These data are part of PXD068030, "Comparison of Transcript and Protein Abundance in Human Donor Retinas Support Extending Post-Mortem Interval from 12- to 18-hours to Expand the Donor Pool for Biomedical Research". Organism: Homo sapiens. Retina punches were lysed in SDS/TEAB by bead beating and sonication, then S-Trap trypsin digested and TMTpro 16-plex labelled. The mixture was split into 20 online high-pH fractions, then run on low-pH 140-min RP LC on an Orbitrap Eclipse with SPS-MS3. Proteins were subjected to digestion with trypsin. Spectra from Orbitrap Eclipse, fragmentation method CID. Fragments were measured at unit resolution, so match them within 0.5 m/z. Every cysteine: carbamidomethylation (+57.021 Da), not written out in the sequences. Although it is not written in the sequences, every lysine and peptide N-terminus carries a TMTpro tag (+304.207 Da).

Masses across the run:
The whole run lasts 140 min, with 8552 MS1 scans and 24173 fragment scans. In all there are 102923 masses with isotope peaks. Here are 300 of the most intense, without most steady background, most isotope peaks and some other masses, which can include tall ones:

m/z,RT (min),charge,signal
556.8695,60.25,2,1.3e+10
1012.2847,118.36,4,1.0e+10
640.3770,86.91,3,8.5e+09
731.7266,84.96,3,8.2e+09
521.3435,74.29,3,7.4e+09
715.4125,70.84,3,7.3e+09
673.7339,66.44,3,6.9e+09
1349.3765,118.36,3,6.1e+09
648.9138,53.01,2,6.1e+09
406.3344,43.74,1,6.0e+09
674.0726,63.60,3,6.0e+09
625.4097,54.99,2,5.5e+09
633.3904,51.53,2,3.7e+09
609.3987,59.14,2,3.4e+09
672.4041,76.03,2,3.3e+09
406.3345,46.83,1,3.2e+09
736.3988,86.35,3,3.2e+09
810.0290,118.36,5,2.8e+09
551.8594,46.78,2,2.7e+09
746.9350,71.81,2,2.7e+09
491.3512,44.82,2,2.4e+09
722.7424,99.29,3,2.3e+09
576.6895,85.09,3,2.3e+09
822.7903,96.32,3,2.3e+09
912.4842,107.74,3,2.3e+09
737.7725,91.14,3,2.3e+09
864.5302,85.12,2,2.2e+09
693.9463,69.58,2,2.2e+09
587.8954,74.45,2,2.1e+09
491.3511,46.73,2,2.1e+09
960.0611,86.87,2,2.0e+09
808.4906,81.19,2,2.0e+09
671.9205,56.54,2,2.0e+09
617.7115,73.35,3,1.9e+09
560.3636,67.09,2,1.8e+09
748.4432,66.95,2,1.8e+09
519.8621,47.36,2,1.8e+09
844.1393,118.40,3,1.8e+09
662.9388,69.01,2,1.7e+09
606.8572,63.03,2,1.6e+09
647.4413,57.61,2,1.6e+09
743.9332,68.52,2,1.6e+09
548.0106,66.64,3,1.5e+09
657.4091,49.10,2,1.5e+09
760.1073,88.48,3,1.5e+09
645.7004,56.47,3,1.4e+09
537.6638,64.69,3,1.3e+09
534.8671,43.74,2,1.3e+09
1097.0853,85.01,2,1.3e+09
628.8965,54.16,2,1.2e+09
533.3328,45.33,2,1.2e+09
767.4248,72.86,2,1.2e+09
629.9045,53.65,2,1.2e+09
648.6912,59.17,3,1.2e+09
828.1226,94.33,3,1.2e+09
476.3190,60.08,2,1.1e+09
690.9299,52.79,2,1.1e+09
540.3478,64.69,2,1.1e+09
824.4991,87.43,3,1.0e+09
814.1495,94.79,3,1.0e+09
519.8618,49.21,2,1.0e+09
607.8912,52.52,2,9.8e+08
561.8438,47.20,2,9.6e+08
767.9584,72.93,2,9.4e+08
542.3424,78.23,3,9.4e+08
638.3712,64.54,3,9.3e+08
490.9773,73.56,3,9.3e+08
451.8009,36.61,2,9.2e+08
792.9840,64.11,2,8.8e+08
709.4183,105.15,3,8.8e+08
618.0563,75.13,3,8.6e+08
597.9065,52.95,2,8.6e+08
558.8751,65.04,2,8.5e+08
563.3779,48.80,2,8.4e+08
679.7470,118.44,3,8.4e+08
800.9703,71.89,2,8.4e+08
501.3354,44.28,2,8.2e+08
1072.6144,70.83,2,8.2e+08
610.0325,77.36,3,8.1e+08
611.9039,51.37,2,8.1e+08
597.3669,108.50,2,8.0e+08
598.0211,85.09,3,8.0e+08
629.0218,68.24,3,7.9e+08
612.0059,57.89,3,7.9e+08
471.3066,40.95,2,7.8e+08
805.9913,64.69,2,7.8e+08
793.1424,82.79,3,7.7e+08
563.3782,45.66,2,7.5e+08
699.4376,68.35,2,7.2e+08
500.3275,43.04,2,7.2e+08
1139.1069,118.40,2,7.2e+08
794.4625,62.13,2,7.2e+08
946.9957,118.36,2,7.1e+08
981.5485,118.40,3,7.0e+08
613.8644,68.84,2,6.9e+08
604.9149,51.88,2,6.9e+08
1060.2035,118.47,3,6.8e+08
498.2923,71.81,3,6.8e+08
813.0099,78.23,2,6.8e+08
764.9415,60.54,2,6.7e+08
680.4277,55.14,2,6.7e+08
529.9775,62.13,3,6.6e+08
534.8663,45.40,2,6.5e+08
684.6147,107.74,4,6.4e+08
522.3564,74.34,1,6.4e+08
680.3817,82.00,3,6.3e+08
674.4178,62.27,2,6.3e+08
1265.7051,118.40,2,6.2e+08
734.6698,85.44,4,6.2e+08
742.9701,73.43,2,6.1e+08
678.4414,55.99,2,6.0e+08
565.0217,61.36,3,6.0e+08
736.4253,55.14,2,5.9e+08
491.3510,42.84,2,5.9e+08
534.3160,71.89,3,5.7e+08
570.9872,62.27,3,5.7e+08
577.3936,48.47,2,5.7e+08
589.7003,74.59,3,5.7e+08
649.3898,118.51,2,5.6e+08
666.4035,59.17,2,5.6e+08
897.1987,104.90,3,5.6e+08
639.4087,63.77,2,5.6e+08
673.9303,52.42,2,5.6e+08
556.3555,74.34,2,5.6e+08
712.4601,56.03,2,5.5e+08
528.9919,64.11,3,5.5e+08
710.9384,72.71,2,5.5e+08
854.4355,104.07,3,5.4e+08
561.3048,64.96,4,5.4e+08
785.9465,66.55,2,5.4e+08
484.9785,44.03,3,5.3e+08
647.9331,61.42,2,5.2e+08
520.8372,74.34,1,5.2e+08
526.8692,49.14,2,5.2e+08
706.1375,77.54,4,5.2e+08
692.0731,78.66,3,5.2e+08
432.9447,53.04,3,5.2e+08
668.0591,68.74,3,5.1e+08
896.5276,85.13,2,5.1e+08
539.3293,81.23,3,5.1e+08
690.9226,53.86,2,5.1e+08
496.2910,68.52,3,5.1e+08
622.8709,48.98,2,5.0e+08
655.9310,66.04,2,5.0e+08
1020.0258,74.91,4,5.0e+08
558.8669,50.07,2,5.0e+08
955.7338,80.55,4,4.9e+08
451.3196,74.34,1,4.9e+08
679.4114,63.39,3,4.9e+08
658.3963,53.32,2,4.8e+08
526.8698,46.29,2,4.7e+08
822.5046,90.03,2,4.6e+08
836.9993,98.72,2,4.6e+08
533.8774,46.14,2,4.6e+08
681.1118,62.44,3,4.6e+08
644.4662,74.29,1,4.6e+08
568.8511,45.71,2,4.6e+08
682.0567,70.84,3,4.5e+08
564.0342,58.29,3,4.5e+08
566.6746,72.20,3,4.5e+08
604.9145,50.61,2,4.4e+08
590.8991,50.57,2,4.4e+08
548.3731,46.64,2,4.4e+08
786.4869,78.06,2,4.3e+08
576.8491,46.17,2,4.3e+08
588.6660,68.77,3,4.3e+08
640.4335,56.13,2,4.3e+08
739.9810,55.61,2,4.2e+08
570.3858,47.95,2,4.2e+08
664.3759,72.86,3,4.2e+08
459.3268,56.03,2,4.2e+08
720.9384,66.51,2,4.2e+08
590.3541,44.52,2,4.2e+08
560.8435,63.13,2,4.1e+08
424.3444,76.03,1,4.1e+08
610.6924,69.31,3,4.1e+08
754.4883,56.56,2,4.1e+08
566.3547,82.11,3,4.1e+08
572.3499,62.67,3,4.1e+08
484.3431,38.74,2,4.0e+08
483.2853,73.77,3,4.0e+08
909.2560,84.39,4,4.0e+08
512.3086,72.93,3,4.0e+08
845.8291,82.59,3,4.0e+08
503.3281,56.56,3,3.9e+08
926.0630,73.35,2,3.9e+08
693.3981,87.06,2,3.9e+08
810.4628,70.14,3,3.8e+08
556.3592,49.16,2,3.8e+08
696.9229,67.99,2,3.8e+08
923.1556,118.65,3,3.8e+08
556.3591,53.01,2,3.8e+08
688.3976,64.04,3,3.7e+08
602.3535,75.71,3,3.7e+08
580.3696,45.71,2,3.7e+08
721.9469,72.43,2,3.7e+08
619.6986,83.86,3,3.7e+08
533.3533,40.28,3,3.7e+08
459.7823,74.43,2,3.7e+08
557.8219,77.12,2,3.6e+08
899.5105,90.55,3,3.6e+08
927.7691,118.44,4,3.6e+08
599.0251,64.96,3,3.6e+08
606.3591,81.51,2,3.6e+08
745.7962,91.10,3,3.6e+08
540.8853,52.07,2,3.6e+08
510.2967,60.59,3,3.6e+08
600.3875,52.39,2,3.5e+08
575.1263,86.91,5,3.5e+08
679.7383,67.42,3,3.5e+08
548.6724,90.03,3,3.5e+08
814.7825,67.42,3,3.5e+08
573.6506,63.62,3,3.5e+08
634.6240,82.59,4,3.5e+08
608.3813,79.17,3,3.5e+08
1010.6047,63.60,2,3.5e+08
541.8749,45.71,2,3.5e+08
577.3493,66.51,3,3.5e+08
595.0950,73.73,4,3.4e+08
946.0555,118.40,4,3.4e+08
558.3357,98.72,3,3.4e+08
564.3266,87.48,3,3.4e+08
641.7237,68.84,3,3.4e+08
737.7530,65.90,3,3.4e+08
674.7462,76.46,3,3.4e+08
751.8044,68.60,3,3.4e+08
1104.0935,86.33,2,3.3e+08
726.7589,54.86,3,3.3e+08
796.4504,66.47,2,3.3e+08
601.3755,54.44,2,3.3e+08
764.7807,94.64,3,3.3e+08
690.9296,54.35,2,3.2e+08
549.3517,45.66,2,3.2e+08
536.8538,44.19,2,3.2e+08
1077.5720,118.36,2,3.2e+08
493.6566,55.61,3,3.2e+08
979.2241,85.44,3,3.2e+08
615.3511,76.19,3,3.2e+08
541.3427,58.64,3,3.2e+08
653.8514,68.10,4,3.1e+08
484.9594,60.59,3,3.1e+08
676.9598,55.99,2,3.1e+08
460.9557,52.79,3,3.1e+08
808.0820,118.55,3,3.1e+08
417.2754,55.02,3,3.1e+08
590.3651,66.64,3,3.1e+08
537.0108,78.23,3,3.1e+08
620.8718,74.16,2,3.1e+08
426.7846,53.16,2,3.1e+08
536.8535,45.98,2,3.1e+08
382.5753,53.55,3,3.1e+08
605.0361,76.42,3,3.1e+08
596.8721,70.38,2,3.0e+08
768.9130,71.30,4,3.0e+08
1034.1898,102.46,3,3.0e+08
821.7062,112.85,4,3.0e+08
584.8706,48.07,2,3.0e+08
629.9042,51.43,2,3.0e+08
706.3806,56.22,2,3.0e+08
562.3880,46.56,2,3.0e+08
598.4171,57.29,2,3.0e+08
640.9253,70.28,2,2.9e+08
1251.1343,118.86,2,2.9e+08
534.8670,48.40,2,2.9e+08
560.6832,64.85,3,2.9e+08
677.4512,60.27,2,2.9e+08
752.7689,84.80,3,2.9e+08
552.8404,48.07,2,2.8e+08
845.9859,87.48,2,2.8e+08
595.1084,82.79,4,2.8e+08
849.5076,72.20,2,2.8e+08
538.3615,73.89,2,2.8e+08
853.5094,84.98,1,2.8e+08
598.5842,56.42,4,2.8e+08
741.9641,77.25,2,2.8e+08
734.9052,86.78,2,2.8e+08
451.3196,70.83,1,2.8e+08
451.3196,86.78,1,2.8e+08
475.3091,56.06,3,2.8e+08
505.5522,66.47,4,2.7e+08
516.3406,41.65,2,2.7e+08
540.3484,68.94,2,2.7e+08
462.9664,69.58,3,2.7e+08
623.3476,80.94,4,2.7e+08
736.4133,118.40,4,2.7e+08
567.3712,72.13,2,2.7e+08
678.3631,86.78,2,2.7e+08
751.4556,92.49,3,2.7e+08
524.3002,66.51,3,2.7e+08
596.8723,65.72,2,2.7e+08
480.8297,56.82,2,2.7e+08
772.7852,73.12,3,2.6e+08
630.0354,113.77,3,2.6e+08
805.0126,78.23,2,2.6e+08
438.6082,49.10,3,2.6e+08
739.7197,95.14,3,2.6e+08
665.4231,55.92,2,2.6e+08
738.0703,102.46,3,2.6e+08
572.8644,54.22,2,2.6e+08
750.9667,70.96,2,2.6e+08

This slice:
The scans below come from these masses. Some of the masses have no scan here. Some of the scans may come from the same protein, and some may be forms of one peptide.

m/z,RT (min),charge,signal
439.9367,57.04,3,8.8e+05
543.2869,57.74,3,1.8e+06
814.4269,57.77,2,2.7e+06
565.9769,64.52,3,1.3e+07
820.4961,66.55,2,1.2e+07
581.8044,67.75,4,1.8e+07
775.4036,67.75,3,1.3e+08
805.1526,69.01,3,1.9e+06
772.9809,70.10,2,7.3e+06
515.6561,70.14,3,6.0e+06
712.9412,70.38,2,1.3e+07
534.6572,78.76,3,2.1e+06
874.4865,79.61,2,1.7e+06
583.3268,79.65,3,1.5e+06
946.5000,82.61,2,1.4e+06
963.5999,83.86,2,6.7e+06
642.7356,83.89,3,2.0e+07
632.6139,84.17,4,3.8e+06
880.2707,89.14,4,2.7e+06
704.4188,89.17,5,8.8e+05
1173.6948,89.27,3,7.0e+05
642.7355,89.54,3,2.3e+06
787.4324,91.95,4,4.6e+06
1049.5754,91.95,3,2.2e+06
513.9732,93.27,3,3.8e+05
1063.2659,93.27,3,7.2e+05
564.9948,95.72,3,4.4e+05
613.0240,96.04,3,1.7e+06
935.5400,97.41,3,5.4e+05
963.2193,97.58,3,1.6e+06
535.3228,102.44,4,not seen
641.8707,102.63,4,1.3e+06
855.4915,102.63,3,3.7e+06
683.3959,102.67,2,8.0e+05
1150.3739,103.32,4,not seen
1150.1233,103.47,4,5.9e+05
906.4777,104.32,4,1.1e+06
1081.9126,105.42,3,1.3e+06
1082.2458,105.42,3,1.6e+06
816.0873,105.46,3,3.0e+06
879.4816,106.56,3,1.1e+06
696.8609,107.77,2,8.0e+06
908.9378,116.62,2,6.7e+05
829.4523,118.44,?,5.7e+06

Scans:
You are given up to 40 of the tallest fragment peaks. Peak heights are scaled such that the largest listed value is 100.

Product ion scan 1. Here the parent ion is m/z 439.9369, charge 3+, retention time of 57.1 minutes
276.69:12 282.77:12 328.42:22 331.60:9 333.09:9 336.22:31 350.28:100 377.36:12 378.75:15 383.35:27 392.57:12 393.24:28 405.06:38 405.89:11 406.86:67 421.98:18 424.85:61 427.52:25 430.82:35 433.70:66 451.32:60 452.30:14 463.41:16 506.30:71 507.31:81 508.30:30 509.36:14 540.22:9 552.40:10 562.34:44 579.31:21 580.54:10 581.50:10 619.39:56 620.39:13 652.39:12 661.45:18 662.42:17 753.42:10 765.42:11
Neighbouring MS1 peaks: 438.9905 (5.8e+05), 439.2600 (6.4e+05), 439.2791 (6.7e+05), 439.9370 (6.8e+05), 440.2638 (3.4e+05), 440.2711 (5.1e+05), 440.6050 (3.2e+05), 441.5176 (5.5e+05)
Ranking:
* SIGHLIFAR 0.95
Interpreted peaks: 350.28 (b4^2+), 506.30 (y4), 406.86 (b5^2+), 619.39 (y5), 562.34 (b3), 393.24 (y3), 463.41 (b6^2+), 378.75 (y6^2+), 620.39 (y5 isotope)

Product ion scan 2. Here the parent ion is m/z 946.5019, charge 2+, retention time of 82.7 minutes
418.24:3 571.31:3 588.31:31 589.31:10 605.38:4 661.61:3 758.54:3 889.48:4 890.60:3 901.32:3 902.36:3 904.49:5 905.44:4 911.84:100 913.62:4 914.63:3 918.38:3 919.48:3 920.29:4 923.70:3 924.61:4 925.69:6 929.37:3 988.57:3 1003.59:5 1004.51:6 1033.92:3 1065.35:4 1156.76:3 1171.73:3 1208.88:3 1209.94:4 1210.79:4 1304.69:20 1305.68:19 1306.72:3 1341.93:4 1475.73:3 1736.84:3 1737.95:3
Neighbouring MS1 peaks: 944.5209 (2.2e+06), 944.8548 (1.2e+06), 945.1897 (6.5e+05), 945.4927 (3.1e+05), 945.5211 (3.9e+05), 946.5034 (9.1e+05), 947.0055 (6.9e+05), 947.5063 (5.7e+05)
Ranking:
* LNWWVSVDPTSQR 0.90
Interpreted peaks: 588.31 (y5), 1304.69 (b8), 1305.68 (b8 isotope), 589.31 (y5 isotope), 1003.59 (b5), 904.49 (b4), 889.48 (y8), 988.57 (y9), 1171.73 (b7-H2O), 571.31 (y5-NH3), 418.24 (b1)

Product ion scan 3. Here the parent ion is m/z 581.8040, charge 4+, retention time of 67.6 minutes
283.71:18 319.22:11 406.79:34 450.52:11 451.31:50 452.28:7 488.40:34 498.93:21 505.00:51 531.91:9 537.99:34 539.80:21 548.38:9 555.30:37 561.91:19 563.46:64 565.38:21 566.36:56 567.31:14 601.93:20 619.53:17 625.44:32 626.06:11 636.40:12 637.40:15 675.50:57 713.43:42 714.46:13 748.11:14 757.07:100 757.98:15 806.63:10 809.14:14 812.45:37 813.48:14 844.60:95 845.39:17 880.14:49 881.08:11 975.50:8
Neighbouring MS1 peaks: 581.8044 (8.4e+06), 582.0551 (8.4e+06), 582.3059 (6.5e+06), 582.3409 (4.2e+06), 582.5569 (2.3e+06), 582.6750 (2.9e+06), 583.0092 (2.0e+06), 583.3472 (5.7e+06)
Ranking:
* GFGFVYFQNHDAADK 0.99
Interpreted peaks: 757.07 (y10^2+), 844.60 (b12^2+), 675.50 (y9^2+), 566.36 (y2 or b3), 505.00 (y10^3+), 451.31 (y1), 880.14 (y12^2+ or b13^2+), 713.43 (b4), 812.45 (b5), 537.99 (y7^2+), 601.93 (y8^2+), 561.91 (b7^2+), 283.71 (y2^2+ or b3^2+), 637.40 (y3), 809.14 (b11^2+), 813.48 (b5 isotope), 748.11 (y10-H2O^2+), 714.46 (b4 isotope), 319.22 (y3^2+), 626.06 (b8^2+), 806.63 (y11^2+), 548.38 (y2-H2O or b3-H2O), 975.50 (b6), 452.28 (y1 isotope)

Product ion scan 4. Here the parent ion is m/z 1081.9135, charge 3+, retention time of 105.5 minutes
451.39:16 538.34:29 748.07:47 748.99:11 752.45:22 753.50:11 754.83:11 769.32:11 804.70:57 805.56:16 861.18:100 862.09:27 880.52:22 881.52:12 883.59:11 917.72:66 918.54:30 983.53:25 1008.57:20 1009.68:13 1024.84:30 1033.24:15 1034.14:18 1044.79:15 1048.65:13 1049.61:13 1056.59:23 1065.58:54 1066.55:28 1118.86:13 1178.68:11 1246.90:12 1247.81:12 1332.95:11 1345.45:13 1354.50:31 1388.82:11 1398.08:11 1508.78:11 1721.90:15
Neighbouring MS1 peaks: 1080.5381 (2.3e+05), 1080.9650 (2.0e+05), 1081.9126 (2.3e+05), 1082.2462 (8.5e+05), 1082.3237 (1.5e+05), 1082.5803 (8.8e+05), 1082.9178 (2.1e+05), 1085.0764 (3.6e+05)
Ranking:
* GGCVDSTNQSLALLLMTLGQQDVSK 0.90
Interpreted peaks: 861.18 (b14^2+), 917.72 (b15^2+), 804.70 (b13^2+), 1065.58 (y7), 748.07 (b12^2+), 538.34 (y2), 1066.55 (y7 isotope), 752.45 (y4), 880.52 (y5), 1008.57 (y6), 451.39 (y1), 1048.65 (y7-NH3), 1118.86 (b19^2+), 1009.68 (y6 isotope), 1246.90 (b21^2+), 881.52 (y5 isotope), 753.50 (y4 isotope), 1178.68 (y8)

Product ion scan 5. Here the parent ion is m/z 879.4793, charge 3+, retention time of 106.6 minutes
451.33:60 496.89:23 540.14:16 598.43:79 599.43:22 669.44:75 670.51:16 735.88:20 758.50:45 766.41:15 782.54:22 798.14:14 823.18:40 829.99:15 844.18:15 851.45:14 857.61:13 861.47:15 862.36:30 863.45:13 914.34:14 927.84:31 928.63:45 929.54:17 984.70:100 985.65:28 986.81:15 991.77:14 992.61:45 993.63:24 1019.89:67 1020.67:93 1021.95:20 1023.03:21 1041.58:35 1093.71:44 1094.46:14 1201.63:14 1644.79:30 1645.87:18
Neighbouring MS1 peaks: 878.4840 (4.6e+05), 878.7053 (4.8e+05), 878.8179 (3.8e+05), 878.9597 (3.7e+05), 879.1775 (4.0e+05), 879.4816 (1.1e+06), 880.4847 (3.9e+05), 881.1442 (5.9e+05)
Ranking:
* YFLEALCGQEEPLLAFK 0.99
Interpreted peaks: 984.70 (b14^2+), 598.43 (y2), 669.44 (y3), 1019.89 (b15^2+), 451.33 (y1), 758.50 (b10^2+), 992.61 (y6), 1093.71 (b16^2+), 823.18 (b11^2+), 1041.58 (b6), 927.84 (b13^2+), 1644.79 (b11), 862.36 (b12-H2O^2+), 993.63 (y6 isotope), 496.89 (y6^2+), 599.43 (y2 isotope), 782.54 (y4), 1645.87 (b11 isotope), 670.51 (y3 isotope), 1201.63 (b7), 857.61 (b4)

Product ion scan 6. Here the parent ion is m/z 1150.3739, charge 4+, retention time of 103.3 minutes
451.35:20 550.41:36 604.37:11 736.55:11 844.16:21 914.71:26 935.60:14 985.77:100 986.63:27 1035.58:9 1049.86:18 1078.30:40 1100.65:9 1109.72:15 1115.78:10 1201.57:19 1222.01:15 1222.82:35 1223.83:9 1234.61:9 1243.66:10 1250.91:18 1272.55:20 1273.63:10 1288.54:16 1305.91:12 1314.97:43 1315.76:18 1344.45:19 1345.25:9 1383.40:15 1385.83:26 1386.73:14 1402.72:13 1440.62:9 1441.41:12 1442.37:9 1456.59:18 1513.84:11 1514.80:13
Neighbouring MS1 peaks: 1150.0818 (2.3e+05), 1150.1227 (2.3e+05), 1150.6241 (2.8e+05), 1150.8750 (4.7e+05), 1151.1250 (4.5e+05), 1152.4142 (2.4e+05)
Ranking:
* GAGNPQASTLALQSNITQCLLGQPWPLNEAQVQASVVK with an M+1 precursor 0.85
Interpreted peaks: 985.77 (y15^2+), 1314.97 (b23^2+), 1078.30 (y17^2+), 550.41 (y2), 1385.83 (b12), 914.71 (b16^2+), 844.16 (y13^2+), 451.35 (y1), 1201.57 (b10), 1049.86 (y16^2+), 1456.59 (b25^2+), 1250.91 (b22^2+), 1386.73 (b12 isotope), 935.60 (y6), 1514.80 (b13 isotope), 1305.91 (b23-H2O^2+), 604.37 (b4), 1513.84 (b13), 736.55 (y4)

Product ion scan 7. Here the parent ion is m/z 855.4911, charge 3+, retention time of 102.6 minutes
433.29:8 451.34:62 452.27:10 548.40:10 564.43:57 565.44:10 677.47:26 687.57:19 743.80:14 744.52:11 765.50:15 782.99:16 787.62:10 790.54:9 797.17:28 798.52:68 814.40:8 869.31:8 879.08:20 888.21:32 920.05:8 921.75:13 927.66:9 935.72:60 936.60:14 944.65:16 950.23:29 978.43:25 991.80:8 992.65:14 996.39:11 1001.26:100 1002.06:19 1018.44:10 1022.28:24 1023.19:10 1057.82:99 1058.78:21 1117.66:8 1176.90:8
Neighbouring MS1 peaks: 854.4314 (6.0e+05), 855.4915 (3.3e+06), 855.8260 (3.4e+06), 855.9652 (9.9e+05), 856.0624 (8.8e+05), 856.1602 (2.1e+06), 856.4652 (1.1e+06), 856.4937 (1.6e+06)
Ranking:
* QPQVDMLQEISNSLLIK 0.90
Interpreted peaks: 1001.26 (b15^2+), 1057.82 (b16^2+), 451.34 (y1), 935.72 (b14-H2O^2+), 564.43 (y2), 888.21 (b13^2+), 677.47 (y3), 879.08 (b13-H2O^2+), 687.57 (b9^2+), 944.65 (b14^2+), 743.80 (b10^2+), 787.62 (b11^2+), 565.44 (y2 isotope), 1018.44 (y15^2+), 452.27 (y1 isotope), 790.54 (y4), 991.80 (y6), 433.29 (b1)

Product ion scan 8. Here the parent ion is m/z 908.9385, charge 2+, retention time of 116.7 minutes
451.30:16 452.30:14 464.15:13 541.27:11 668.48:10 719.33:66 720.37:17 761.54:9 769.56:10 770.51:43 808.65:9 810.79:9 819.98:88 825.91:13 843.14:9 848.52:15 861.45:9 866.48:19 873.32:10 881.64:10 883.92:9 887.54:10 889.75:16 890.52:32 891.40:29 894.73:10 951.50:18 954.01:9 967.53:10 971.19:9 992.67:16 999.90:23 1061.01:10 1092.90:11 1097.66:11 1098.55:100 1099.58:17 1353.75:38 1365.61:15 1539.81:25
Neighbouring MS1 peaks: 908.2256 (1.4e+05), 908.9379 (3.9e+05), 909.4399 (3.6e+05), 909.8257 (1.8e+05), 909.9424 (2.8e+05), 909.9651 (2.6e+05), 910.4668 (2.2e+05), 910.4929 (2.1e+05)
Ranking:
* FPDWTFPSAWVC 0.99
Interpreted peaks: 1098.55 (b6), 719.33 (y6), 1353.75 (b9), 1539.81 (b10), 866.48 (y7), 951.50 (b5), 720.37 (y6 isotope), 1099.58 (b6 isotope), 1365.61 (y11), 452.30 (b1), 464.15 (y3), 967.53 (y8)

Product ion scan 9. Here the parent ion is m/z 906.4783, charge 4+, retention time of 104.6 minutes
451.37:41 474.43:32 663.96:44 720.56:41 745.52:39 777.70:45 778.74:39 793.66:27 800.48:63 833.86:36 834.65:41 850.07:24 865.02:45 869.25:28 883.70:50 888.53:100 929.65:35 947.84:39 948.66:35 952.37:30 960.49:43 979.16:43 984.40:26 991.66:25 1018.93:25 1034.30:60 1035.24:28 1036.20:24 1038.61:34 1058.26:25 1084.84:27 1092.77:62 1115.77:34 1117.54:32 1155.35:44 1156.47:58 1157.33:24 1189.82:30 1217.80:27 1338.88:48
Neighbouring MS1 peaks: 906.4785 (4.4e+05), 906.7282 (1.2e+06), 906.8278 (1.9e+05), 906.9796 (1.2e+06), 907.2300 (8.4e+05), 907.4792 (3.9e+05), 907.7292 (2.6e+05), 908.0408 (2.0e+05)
Ranking:
* VLLDAVCNHLNLVEGDYFGLEFPDHK 0.99
Interpreted peaks: 800.48 (y4), 1092.77 (y16^2+), 1034.30 (b16^2+), 883.70 (b13^2+), 1338.88 (b21^2+), 865.02 (y12^2+), 777.70 (b11^2+), 663.96 (b9^2+), 979.16 (y14^2+), 960.49 (y22^3+), 720.56 (b10^2+), 451.37 (y1), 947.84 (y5 or b14^2+), 745.52 (b4), 929.65 (y13^2+), 1115.77 (b17^2+), 474.43 (y5^2+), 1189.82 (y7 or b8), 1217.80 (y18^2+ or b19^2+), 1058.26 (b25^3+)

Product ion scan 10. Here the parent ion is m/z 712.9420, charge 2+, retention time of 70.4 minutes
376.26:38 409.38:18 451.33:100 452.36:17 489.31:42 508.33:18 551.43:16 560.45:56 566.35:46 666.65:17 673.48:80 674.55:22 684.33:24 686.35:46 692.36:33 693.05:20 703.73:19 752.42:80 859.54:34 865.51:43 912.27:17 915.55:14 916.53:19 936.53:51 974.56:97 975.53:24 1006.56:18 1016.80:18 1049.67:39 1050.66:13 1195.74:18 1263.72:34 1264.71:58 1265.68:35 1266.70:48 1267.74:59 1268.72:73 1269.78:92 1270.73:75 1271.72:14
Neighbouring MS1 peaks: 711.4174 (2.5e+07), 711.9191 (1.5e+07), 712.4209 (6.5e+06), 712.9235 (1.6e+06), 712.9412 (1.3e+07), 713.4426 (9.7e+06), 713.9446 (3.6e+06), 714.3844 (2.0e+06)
Ranking:
* ALALWDK 0.99
Interpreted peaks: 451.33 (y1), 974.56 (b6), 673.48 (b4), 752.42 (y3), 560.45 (b3), 936.53 (y5), 566.35 (y2), 865.51 (y4), 489.31 (b2), 1049.67 (y6), 376.26 (b1), 859.54 (b5), 975.53 (b6 isotope), 674.55 (b4 isotope), 703.73 (prec-H2O^2+), 452.36 (y1 isotope), 1050.66 (y6 isotope)

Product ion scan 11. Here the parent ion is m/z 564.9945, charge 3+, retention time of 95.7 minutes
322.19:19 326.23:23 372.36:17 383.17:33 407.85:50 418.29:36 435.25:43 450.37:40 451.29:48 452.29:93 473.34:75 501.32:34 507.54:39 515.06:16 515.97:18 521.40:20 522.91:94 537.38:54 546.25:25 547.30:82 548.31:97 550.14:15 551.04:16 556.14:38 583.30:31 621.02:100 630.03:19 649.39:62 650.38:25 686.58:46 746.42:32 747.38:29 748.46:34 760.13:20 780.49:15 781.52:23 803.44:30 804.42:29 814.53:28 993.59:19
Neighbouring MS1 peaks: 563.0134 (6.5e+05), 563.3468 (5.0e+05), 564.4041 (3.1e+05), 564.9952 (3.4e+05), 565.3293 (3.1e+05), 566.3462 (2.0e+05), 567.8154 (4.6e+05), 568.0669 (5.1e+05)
Ranking:
* LPVEAMVTILM[+15.9949]R 0.99
Interpreted peaks: 621.02 (b9-H2O^2+), 548.31 (y4), 522.91 (b7^2+), 473.34 (b6^2+), 649.39 (y5), 686.58 (b10^2+), 435.25 (y3), 418.29 (b1), 748.46 (y6), 814.53 (b5), 650.38 (y5 isotope), 760.13 (b11^2+), 322.19 (y2), 630.03 (b9^2+), 372.36 (b4^2+)

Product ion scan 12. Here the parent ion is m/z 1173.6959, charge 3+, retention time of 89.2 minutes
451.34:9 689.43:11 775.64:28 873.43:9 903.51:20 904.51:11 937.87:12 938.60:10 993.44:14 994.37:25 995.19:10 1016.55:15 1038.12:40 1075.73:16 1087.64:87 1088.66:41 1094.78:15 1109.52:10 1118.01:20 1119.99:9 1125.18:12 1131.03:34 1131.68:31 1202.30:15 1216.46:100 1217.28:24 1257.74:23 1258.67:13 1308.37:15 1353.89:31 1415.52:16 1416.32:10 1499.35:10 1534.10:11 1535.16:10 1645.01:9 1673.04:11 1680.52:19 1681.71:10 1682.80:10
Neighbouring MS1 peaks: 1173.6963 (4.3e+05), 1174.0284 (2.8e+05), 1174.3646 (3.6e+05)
Ranking:
* VLGDTLLTKPVEISADGLPSPNQLK with an M+1 precursor 0.98
Interpreted peaks: 1216.46 (b18^2+), 1087.64 (y7), 1088.66 (y7 isotope), 1038.12 (b14^2+), 1131.03 (b16^2+), 775.64 (b9^2+), 1257.74 (y9), 903.51 (y5 or b6), 1415.52 (y21^2+), 1308.37 (y19^2+ or b20^2+), 1016.55 (b7), 1258.67 (y9 isotope), 937.87 (b12^2+ or y21-H2O^3+), 689.43 (b4), 873.43 (b11^2+), 451.34 (y1)

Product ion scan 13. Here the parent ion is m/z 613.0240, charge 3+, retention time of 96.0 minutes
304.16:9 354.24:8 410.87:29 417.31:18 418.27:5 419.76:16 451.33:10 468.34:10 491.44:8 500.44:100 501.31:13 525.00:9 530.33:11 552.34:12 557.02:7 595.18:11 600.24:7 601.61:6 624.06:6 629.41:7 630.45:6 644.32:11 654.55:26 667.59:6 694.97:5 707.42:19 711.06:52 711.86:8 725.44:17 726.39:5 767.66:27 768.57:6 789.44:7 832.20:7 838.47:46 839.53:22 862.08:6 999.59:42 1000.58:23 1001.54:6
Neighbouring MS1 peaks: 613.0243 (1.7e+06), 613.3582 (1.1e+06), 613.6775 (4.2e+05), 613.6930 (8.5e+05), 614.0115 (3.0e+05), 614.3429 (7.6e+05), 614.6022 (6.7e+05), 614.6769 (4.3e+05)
Ranking:
* LYGSLPLCVLLER 0.99
Interpreted peaks: 500.44 (y8^2+), 711.06 (b10^2+), 838.47 (b5), 999.59 (y8), 767.66 (b11^2+), 654.55 (b9^2+), 1000.58 (y8 isotope), 839.53 (b5 isotope), 707.42 (b4-H2O), 417.31 (y3), 725.44 (b4), 419.76 (b5^2+), 530.33 (y4), 468.34 (b6^2+), 525.00 (b7^2+), 304.16 (y2), 491.44 (y8-H2O^2+), 600.24 (y10^2+), 629.41 (y5), 789.44 (y6), 832.20 (b12^2+), 557.02 (y9^2+), 726.39 (b4 isotope)

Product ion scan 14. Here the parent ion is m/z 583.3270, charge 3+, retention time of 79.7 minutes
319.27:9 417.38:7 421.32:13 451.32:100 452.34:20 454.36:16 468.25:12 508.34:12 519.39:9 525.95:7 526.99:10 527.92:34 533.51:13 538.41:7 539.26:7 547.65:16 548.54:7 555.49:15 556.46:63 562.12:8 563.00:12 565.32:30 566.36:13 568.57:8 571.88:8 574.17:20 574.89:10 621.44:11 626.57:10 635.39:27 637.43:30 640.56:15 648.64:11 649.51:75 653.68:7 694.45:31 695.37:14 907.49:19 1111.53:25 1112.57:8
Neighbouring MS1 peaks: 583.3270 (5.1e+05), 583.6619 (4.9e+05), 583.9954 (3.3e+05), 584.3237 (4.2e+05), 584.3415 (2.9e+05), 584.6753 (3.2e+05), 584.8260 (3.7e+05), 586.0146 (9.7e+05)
Ranking:
* YPNLDFGWK 0.99
Interpreted peaks: 451.32 (y1), 649.51 (b8^2+), 556.46 (b7^2+), 527.92 (b6^2+), 694.45 (y3), 637.43 (y2), 565.32 (b2), 1111.53 (b7), 452.34 (y1 isotope), 907.49 (b5), 454.36 (b5^2+), 640.56 (b8-H2O^2+ or y8^2+), 695.37 (y3 isotope), 566.36 (b2 isotope), 421.32 (y4^2+), 468.25 (b1), 319.27 (y2^2+), 1112.57 (b7 isotope)

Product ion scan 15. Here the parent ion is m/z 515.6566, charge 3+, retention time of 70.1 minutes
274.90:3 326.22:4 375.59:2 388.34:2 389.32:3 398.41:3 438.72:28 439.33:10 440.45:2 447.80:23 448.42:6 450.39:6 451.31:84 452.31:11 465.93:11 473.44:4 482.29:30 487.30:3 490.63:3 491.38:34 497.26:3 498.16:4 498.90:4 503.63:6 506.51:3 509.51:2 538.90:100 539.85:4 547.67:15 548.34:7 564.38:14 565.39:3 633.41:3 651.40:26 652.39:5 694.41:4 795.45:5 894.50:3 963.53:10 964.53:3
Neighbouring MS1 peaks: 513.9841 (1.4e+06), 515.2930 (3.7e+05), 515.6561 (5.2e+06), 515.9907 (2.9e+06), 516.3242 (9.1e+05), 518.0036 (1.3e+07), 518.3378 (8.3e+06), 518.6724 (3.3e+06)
Ranking:
* FIETVSLK 0.99
Interpreted peaks: 538.90 (b7-H2O^2+), 451.31 (y1), 438.72 (b5-H2O^2+), 651.40 (y3), 447.80 (b5^2+), 547.67 (y7^2+ or b7^2+), 564.38 (y2), 963.53 (b6-H2O or y6-NH3), 652.39 (y3 isotope), 795.45 (b4), 326.22 (y3^2+), 694.41 (b3), 894.50 (b5), 633.41 (y3-H2O), 389.32 (b4-H2O^2+), 398.41 (b4^2+)

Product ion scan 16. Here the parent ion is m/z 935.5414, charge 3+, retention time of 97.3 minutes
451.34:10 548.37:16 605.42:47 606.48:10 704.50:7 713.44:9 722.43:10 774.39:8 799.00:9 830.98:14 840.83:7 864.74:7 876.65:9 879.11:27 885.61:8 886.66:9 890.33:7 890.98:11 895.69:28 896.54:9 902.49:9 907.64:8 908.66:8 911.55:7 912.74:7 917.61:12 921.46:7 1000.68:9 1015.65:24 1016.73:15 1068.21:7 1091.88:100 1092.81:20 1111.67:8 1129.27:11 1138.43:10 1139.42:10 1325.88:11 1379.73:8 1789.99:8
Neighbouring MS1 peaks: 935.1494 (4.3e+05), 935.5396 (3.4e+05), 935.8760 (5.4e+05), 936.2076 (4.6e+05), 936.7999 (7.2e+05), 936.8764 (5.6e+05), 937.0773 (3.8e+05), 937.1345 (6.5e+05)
Ranking:
* LFSQLVESGNPALEPLTVGPK 0.90
Interpreted peaks: 1091.88 (b18-H2O^2+), 605.42 (y3), 895.69 (b14^2+), 1015.65 (y7), 548.37 (y2), 1016.73 (y7 isotope), 830.98 (b13^2+), 1129.27 (b19^2+), 606.48 (y3 isotope), 451.34 (y1), 713.44 (y11^2+), 886.66 (b14-H2O^2+), 799.00 (y13^2+), 876.65 (b5-NH3), 1000.68 (b16^2+), 1379.73 (b10), 774.39 (b12^2+), 1111.67 (y19-H2O^2+), 1789.99 (b14), 1068.21 (y18-H2O^2+), 704.50 (y4)

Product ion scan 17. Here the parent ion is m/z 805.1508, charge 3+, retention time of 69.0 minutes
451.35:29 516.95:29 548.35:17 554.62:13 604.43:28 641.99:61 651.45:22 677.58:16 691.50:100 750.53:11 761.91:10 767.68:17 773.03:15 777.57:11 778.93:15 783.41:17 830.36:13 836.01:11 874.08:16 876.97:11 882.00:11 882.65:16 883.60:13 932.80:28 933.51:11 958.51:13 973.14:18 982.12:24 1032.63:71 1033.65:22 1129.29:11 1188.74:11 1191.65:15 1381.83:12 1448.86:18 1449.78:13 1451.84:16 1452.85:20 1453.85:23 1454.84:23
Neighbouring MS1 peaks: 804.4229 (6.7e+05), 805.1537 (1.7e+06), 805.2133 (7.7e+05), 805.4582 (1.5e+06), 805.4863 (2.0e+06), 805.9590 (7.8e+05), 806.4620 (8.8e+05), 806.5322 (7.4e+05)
Ranking:
* HSVLGAAVSVGVPQGVSLK 0.90
Interpreted peaks: 691.50 (b12^2+), 1032.63 (y7), 641.99 (b11^2+), 451.35 (y1), 516.95 (y7^2+), 604.43 (b10-H2O^2+), 982.12 (b18^2+), 651.45 (y3), 1033.65 (y7 isotope), 973.14 (b18-H2O^2+), 773.03 (y13^2+), 1381.83 (b12), 750.53 (y4), 882.00 (b16^2+), 1188.74 (y9)

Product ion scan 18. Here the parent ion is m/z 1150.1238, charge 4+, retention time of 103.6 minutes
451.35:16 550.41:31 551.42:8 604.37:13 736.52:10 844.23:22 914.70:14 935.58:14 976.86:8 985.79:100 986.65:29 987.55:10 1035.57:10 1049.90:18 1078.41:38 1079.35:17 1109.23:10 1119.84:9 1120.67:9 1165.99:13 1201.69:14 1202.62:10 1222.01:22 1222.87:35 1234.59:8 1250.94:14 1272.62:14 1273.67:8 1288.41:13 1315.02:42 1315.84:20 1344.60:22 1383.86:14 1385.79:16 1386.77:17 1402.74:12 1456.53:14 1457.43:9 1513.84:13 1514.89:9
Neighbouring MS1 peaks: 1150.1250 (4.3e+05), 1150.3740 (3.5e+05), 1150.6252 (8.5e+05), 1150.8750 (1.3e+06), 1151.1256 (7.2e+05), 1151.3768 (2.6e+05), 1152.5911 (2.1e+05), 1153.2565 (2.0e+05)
Ranking:
* GAGNPQASTLALQSNITQCLLGQPWPLNEAQVQASVVK 0.90
Interpreted peaks: 985.79 (y15^2+), 1315.02 (b23^2+), 1078.41 (y17^2+), 550.41 (y2), 844.23 (y13^2+), 1049.90 (y16^2+), 1385.79 (b12 or y22^2+), 451.35 (y1), 1201.69 (b10), 1250.94 (b22^2+), 914.70 (b16^2+), 935.58 (y6), 1272.62 (b11), 1456.53 (b25^2+), 1513.84 (b13), 1165.99 (b20^2+), 604.37 (b4), 736.52 (y4), 1109.23 (b19^2+), 1202.62 (b10 isotope), 1514.89 (b13 isotope), 551.42 (y2 isotope), 1273.67 (b11 isotope)

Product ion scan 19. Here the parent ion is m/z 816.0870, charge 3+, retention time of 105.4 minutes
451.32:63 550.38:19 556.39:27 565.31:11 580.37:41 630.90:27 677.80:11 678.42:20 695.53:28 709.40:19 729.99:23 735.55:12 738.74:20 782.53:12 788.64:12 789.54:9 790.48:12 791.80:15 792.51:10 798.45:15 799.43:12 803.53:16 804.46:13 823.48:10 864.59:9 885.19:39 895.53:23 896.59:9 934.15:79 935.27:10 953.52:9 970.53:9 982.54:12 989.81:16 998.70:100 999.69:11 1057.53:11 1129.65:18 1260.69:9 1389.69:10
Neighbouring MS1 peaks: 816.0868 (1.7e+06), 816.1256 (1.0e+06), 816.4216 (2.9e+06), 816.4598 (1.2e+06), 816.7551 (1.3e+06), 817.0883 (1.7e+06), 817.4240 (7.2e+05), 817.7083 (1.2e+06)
Ranking:
* YNSLLSFMESFNEEK 0.99
Interpreted peaks: 998.70 (b14^2+), 934.15 (b13^2+), 451.32 (y1), 580.37 (y2), 695.53 (b9^2+), 630.90 (b8^2+), 556.39 (b7-H2O^2+), 729.99 (b10-H2O^2+), 895.53 (b5), 738.74 (b10^2+), 709.40 (y3), 1129.65 (b7), 803.53 (b11-H2O^2+), 982.54 (b6), 782.53 (b4), 1057.53 (y6), 565.31 (b7^2+ or b2-NH3), 1389.69 (b9), 823.48 (y4), 896.59 (b5 isotope), 970.53 (y5), 1260.69 (b8), 953.52 (y5-NH3)

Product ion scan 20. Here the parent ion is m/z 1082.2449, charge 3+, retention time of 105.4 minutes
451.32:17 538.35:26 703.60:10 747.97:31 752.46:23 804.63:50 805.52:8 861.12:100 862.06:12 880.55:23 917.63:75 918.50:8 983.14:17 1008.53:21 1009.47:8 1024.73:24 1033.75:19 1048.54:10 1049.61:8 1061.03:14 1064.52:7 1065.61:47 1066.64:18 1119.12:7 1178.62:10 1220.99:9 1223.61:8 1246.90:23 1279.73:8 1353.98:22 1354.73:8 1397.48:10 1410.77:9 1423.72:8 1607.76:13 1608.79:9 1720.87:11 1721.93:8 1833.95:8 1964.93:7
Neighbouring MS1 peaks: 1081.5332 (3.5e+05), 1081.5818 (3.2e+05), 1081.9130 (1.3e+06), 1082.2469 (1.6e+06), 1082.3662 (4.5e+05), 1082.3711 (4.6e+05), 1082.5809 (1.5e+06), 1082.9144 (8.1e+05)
Ranking:
* GGCVDSTNQSLALLLMTLGQQDVSK with an M+1 precursor 0.99
Interpreted peaks: 861.12 (b14^2+), 917.63 (b15^2+), 804.63 (b13^2+), 1065.61 (y7), 747.97 (b12^2+), 538.35 (y2), 1024.73 (b17-H2O^2+), 1246.90 (b21^2+), 752.46 (y4), 880.55 (y5), 1353.98 (b23^2+), 1008.53 (y6), 1033.75 (b17^2+), 1066.64 (y7 isotope), 983.14 (b16^2+), 451.32 (y1), 1607.76 (b13), 1720.87 (b14), 1048.54 (y7-NH3), 1397.48 (b24^2+), 1178.62 (y8), 1410.77 (y10), 1608.79 (b13 isotope), 1279.73 (y9), 1833.95 (b15), 1423.72 (b11), 1721.93 (b14 isotope), 1049.61 (y7-NH3 isotope), 1009.47 (y6 isotope), 1223.61 (b9), 1964.93 (b16)

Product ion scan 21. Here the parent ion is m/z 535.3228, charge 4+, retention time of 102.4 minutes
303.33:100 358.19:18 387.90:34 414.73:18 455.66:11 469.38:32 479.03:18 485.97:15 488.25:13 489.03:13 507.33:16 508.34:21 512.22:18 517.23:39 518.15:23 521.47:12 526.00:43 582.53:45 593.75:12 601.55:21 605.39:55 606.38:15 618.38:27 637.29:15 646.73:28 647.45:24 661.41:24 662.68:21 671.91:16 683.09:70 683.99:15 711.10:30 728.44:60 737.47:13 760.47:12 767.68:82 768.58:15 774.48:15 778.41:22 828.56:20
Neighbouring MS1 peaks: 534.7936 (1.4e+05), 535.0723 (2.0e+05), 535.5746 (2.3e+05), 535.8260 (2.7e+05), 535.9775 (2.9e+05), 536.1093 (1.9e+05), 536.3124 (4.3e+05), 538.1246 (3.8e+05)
Ranking:
* DQLIYLLEQLPGK 0.99
Interpreted peaks: 303.33 (y3^2+), 767.68 (b10^2+), 683.09 (y9^2+), 605.39 (y3), 582.53 (b7^2+), 526.00 (b6^2+), 711.10 (b9^2+), 646.73 (b8^2+), 661.41 (b3), 508.34 (y2), 601.55 (y8^2+), 828.56 (y5-H2O), 606.38 (y3 isotope), 774.48 (b4), 488.25 (y6^2+)

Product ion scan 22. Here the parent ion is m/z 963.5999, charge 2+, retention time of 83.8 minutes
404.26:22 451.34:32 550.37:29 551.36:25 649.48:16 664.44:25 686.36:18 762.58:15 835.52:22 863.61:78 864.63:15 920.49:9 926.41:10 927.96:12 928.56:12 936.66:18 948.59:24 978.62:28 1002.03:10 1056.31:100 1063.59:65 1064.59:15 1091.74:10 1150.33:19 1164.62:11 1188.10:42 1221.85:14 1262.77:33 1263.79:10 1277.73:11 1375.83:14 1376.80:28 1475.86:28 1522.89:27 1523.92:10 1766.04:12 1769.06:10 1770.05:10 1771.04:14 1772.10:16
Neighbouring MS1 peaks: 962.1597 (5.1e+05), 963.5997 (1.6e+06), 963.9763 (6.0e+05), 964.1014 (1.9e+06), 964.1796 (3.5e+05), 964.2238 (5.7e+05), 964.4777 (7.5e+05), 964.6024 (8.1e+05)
Ranking:
* VFIGNLN[+0.9840]TLVVK 0.99
Interpreted peaks: 863.61 (y5), 1063.59 (b7), 1262.77 (y9), 451.34 (y1), 550.37 (y2), 978.62 (y6), 1376.80 (b10), 1475.86 (b11), 1522.89 (y11), 551.36 (b2), 664.44 (b3), 948.59 (b6), 835.52 (b5), 404.26 (b1), 649.48 (y3), 864.63 (y5 isotope), 1064.59 (b7 isotope), 762.58 (y4), 1375.83 (y10), 1164.62 (b8), 1277.73 (b9), 1523.92 (y11 isotope), 1091.74 (y7), 1263.79 (y9 isotope)

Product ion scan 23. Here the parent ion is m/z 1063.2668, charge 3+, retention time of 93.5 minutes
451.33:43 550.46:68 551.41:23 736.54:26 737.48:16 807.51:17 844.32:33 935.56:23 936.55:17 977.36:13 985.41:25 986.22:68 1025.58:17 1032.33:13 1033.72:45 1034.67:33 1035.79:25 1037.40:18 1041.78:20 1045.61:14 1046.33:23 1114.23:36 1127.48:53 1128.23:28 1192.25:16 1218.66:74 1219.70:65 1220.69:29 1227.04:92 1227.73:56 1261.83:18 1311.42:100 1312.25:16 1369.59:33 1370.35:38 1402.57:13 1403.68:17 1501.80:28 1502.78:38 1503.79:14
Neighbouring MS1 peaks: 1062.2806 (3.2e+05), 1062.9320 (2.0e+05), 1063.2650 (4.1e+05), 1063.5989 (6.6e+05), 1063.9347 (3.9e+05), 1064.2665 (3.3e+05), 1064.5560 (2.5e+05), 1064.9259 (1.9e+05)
Compared with scan 18, this peptide measures about 1409.69 Da lighter. Shared peaks include scan 18's y1, y2, y4, y6, y13^2+ and y15^2+.
Ranking:
* ITQCLLGQPWPLNEAQVQASVVK 0.90
Interpreted peaks: 1227.04 (b19^2+), 1218.66 (b8), 550.46 (y2), 1219.70 (b8 isotope), 1127.48 (b17^2+), 1033.72 (b6), 451.33 (y1), 1034.67 (y7), 844.32 (y13^2+), 1369.59 (b22^2+), 1501.80 (b10), 736.54 (y4), 985.41 (y15^2+), 1035.79 (y7 isotope), 935.56 (y6), 551.41 (y2 isotope), 807.51 (y5), 936.55 (y6 isotope), 737.48 (y4 isotope)

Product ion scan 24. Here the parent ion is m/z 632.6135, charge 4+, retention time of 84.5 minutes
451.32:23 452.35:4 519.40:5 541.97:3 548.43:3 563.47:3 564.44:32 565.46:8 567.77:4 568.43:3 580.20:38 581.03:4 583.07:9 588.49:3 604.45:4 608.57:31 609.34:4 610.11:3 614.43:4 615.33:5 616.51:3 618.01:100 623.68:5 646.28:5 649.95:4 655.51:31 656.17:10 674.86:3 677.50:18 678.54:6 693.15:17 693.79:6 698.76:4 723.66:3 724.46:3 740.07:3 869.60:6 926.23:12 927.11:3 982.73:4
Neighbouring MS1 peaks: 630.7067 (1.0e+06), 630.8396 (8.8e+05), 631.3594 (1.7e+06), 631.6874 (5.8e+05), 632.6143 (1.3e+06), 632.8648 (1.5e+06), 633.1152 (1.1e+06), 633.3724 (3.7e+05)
Ranking:
* ELHPFDLHAMQNIILK 0.95
Interpreted peaks: 618.01 (y8^2+), 580.20 (b12^3+), 564.44 (y2), 655.51 (b14^3+), 451.32 (y1), 677.50 (y3), 926.23 (b13^2+), 565.46 (y2 isotope), 869.60 (b12^2+), 678.54 (y3 isotope), 519.40 (a2), 452.35 (y1 isotope)

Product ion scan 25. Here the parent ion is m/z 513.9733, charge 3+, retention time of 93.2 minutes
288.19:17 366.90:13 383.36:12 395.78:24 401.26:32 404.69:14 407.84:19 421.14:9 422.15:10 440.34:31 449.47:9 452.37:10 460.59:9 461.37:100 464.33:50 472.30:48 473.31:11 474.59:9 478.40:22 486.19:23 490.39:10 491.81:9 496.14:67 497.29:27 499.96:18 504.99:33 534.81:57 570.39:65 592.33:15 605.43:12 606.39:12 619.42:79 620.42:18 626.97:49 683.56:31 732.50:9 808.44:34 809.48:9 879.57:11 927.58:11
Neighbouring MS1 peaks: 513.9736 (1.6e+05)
Ranking:
* TSVSELFAILR 0.99
Interpreted peaks: 461.37 (b6^2+), 619.42 (y5), 570.39 (b8^2+), 534.81 (b7^2+), 626.97 (b9^2+), 472.30 (y4), 808.44 (b5), 401.26 (y3), 683.56 (b10^2+), 395.78 (b5-H2O^2+), 620.42 (y5 isotope), 288.19 (y2), 592.33 (b3), 404.69 (b5^2+), 366.90 (y6^2+), 473.31 (y4 isotope), 452.37 (b6-H2O^2+), 732.50 (y6), 809.48 (b5 isotope)

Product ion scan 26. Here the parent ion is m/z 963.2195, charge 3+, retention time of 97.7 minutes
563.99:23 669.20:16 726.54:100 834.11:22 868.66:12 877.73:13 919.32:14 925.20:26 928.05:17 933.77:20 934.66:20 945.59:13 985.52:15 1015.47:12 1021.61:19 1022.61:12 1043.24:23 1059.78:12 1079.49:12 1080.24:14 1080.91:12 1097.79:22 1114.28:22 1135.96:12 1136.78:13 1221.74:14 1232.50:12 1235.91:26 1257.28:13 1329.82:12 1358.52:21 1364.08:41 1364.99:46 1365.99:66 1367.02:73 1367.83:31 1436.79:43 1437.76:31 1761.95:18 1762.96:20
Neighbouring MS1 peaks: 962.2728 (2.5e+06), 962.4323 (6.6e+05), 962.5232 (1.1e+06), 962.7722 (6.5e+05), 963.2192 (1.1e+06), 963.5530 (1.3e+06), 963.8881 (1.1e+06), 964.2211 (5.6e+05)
Ranking:
* LFEKPLDSQSIYQLIEISR 0.99
Interpreted peaks: 726.54 (b7^2+), 1436.79 (y12), 1437.76 (y12 isotope), 1235.91 (y18^2+), 925.20 (b11-H2O^2+), 563.99 (b4^2+), 834.11 (b9^2+), 1097.79 (y16^2+), 1762.96 (y15 isotope), 1021.61 (y8), 1761.95 (y15), 669.20 (b6^2+), 1221.74 (y10), 877.73 (b10^2+), 1257.28 (b16^2+), 1079.49 (b13^2+), 1022.61 (y8 isotope), 1015.47 (b12^2+), 868.66 (b10-H2O^2+)

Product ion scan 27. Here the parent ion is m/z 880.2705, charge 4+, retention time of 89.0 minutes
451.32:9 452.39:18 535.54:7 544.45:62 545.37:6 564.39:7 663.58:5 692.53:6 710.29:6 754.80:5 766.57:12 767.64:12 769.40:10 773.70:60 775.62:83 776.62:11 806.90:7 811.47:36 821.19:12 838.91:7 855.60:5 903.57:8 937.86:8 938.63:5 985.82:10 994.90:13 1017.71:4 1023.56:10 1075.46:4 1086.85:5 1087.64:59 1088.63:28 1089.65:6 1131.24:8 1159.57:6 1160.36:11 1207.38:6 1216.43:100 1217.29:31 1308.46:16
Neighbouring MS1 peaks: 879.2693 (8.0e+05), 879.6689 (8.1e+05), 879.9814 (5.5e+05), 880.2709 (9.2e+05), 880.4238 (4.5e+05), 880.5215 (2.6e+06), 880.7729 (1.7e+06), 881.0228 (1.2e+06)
Ranking:
* VLGDTLLTKPVEISADGLPSPNQLK 0.99
Interpreted peaks: 1216.43 (b18^2+), 775.62 (b9^2+), 544.45 (y7^2+), 1087.64 (y7), 1088.63 (y7 isotope), 452.39 (y5^2+ or b6^2+), 1308.46 (y19^2+ or b20^2+), 994.90 (b13^2+), 985.82 (b13-H2O^2+), 451.32 (y1), 1131.24 (b16^2+), 564.39 (y2), 1159.57 (b17^2+), 1207.38 (b18-H2O^2+), 692.53 (y3)

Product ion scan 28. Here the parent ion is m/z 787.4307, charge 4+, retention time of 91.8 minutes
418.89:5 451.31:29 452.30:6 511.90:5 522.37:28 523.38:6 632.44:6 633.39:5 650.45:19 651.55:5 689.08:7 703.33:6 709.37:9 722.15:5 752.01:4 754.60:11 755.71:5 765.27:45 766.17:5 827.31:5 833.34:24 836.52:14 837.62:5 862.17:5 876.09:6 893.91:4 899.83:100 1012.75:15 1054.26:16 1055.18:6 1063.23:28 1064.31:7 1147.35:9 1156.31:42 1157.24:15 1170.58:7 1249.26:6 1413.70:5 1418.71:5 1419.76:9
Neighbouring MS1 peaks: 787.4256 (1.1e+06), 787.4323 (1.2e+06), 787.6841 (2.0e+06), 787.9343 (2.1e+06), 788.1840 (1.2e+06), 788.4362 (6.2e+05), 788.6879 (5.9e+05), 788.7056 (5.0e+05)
Ranking:
* KGDILQIMSQDDATWWQAK 0.99
Interpreted peaks: 1156.31 (b15^2+), 451.31 (y1), 522.37 (y2), 1063.23 (y15^2+ or b14^2+), 650.45 (y3), 1054.26 (b14-H2O^2+ or y15-H2O^2+), 1012.75 (b13^2+), 836.52 (y4), 754.60 (b8^2+), 1147.35 (b15-H2O^2+), 689.08 (b7^2+), 452.30 (y1 isotope), 1249.26 (b16^2+), 523.38 (y2 isotope), 651.55 (y3 isotope), 862.17 (b10^2+), 837.62 (y4 isotope), 418.89 (y4^2+)

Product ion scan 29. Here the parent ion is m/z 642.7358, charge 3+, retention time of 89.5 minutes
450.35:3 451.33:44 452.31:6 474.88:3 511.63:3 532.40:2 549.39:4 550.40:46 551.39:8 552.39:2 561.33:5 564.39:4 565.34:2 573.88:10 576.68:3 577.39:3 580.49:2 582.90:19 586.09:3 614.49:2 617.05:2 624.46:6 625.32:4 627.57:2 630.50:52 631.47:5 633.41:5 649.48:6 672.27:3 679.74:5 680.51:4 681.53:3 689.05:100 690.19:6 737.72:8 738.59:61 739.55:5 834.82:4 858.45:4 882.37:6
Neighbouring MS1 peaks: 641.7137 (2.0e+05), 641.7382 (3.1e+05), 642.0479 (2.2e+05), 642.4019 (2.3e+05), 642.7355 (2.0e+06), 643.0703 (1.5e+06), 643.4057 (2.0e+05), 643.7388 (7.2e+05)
The same neutral mass as scan 22, in a different charge state, but 6 min later. Shared peaks include that scan's y1, y2 and y3.
Ranking:
* VFIGNLN[+0.9840]TLVVK 0.65
* VFIGN[+0.9840]LNTLVVK 0.20
Interpreted peaks (first sequence): 738.59 (b11^2+), 630.50 (b9-H2O^2+), 550.40 (y2), 451.33 (y1), 582.90 (b8^2+), 573.88 (b8-H2O^2+), 649.48 (y3), 452.31 (y1 isotope)

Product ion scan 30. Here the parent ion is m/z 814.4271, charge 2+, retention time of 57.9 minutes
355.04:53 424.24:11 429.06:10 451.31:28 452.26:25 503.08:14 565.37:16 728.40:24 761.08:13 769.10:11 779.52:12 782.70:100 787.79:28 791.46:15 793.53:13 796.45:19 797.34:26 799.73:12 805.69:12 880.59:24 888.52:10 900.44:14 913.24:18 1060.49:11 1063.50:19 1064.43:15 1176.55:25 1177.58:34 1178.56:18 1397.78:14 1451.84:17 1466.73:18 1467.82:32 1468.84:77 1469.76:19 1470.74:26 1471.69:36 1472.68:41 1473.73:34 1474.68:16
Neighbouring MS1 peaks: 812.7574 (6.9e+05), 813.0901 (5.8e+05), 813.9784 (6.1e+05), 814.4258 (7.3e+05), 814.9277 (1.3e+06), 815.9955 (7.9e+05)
Ranking:
* FLYCCEK 0.98
Interpreted peaks: 1177.58 (b6), 451.31 (y1), 1176.55 (y6), 452.26 (b1), 728.40 (b3), 1063.50 (y5), 1178.56 (b6 isotope), 565.37 (b2), 1064.43 (y5 isotope), 900.44 (y4), 805.69 (prec-H2O^2+), 424.24 (a1), 888.52 (b4)

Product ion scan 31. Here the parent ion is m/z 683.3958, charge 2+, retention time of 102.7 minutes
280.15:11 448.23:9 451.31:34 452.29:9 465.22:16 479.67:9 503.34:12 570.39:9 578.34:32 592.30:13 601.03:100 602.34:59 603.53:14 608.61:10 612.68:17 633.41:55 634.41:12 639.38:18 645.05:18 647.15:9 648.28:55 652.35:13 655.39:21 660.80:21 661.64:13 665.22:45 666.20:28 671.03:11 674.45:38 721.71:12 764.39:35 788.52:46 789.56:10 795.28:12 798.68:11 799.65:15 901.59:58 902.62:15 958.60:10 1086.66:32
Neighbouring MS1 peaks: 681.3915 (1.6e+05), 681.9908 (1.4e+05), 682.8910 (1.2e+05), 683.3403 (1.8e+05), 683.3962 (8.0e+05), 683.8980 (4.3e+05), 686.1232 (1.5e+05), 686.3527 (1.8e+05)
Ranking:
* VVVWLGQNF 0.99
Interpreted peaks: 602.34 (b3), 901.59 (b5), 788.52 (b4), 674.45 (prec-H2O^2+), 764.39 (y6), 578.34 (y5), 1086.66 (b7), 465.22 (y4), 902.62 (b5 isotope), 603.53 (b3 isotope), 503.34 (b2), 280.15 (y2), 958.60 (b6), 789.56 (b4 isotope), 448.23 (y4-NH3)

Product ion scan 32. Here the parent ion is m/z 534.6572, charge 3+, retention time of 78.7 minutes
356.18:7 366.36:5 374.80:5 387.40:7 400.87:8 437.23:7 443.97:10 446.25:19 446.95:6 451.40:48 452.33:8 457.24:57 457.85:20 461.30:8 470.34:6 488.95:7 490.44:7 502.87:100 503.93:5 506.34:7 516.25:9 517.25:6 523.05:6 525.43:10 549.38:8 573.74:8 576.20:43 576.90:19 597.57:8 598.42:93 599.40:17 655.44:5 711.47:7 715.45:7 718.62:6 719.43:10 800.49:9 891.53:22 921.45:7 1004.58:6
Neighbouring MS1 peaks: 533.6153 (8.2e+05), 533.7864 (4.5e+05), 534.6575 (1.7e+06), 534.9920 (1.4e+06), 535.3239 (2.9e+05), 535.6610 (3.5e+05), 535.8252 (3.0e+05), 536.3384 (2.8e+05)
Ranking:
* LLEACIFK 0.65
Interpreted peaks: 502.87 (b6^2+), 598.42 (y2), 451.40 (y1), 576.20 (b7^2+), 891.53 (b5), 446.25 (b5^2+), 599.40 (y2 isotope), 452.33 (y1 isotope), 711.47 (y3), 1004.58 (b6), 366.36 (b4^2+)

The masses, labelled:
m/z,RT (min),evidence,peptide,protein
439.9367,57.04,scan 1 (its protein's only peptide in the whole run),SIGHLIFAR,PLA2G4C (rests on one peptide)
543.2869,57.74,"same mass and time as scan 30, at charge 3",FLYCCEK,SYNE2
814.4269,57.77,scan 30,FLYCCEK,SYNE2
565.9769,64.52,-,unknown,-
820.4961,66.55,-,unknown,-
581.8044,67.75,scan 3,GFGFVYFQNHDAADK,HNRNPA0
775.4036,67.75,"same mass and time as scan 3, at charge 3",GFGFVYFQNHDAADK,HNRNPA0
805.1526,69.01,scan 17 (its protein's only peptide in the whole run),HSVLGAAVSVGVPQGVSLK,DNAJC11 (rests on one peptide)
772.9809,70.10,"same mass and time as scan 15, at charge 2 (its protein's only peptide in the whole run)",FIETVSLK,TMEM47 (rests on one peptide)
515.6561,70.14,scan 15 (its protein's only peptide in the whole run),FIETVSLK,TMEM47 (rests on one peptide)
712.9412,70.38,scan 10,ALALWDK,SYNE2
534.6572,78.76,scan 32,LLEACIFK (uncertain),"SYNE2, if the peptide is right"
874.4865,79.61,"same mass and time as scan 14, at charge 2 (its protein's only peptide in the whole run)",YPNLDFGWK,DICER1 (rests on one peptide)
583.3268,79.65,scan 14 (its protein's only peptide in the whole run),YPNLDFGWK,DICER1 (rests on one peptide)
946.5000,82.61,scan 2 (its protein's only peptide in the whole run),LNWWVSVDPTSQR,OTUD7B (rests on one peptide)
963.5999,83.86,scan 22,VFIGNLN[+0.9840]TLVVK,HNRNPCL1 (or a close relative)
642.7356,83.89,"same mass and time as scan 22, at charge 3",VFIGNLN[+0.9840]TLVVK,HNRNPCL1 (or a close relative)
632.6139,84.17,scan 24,ELHPFDLHAMQNIILK,SYNE2
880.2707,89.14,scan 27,VLGDTLLTKPVEISADGLPSPNQLK,PLCG1
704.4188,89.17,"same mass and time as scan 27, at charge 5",VLGDTLLTKPVEISADGLPSPNQLK,PLCG1
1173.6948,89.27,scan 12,VLGDTLLTKPVEISADGLPSPNQLK with an M+1 precursor,PLCG1
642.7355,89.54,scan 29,VFIGNLN[+0.9840]TLVVK (site uncertain),HNRNPCL1 (or a close relative)
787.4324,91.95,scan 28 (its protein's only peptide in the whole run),KGDILQIMSQDDATWWQAK,MPP7 (rests on one peptide)
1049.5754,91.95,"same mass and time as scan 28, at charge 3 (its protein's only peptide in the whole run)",KGDILQIMSQDDATWWQAK,MPP7 (rests on one peptide)
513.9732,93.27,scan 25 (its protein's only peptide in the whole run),TSVSELFAILR,CLIP4 (rests on one peptide)
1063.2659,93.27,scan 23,ITQCLLGQPWPLNEAQVQASVVK,TCOF1
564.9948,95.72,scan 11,LPVEAMVTILM[+15.9949]R,WRNIP1
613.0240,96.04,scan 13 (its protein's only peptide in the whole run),LYGSLPLCVLLER,RCE1 (rests on one peptide)
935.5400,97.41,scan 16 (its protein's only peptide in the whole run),LFSQLVESGNPALEPLTVGPK,GGNBP2 (rests on one peptide)
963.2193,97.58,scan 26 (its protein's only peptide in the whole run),LFEKPLDSQSIYQLIEISR,SCG2 (rests on one peptide)
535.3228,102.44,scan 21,DQLIYLLEQLPGK,VPS33B
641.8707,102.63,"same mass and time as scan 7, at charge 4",QPQVDMLQEISNSLLIK,SYNE2
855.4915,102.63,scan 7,QPQVDMLQEISNSLLIK,SYNE2
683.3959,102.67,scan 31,VVVWLGQNF,BBS2
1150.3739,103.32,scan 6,GAGNPQASTLALQSNITQCLLGQPWPLNEAQVQASVVK with an M+1 precursor,TCOF1
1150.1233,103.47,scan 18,GAGNPQASTLALQSNITQCLLGQPWPLNEAQVQASVVK,TCOF1
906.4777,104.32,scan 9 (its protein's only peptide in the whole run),VLLDAVCNHLNLVEGDYFGLEFPDHK,FARP1 (rests on one peptide)
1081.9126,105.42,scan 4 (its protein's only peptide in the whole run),GGCVDSTNQSLALLLMTLGQQDVSK,RCL1 (rests on one peptide)
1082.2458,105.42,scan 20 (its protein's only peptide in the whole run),GGCVDSTNQSLALLLMTLGQQDVSK with an M+1 precursor,RCL1 (rests on one peptide)
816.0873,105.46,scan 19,YNSLLSFMESFNEEK,SYNE2
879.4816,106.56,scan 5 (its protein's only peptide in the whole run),YFLEALCGQEEPLLAFK,SMG6 (rests on one peptide)
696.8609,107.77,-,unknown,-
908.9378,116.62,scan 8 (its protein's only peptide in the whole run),FPDWTFPSAWVC,ERMP1 (rests on one peptide)
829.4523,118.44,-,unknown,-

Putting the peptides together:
- Scans 6, 18 and 23: 2 peptides of Treacle protein (TCOF1, Q13428). These scans cover residues 1280-1317 of its 1488 residues.
- Scans 7, 10, 19, 24 and 30: 5 peptides of Nesprin-2 (SYNE2, Q8WXH0). These scans cover residues 329-343, 1288-1303, 1644-1650, 5598-5604 and 6717-6733 of its 6885 residues. Scan 32 may belong here too.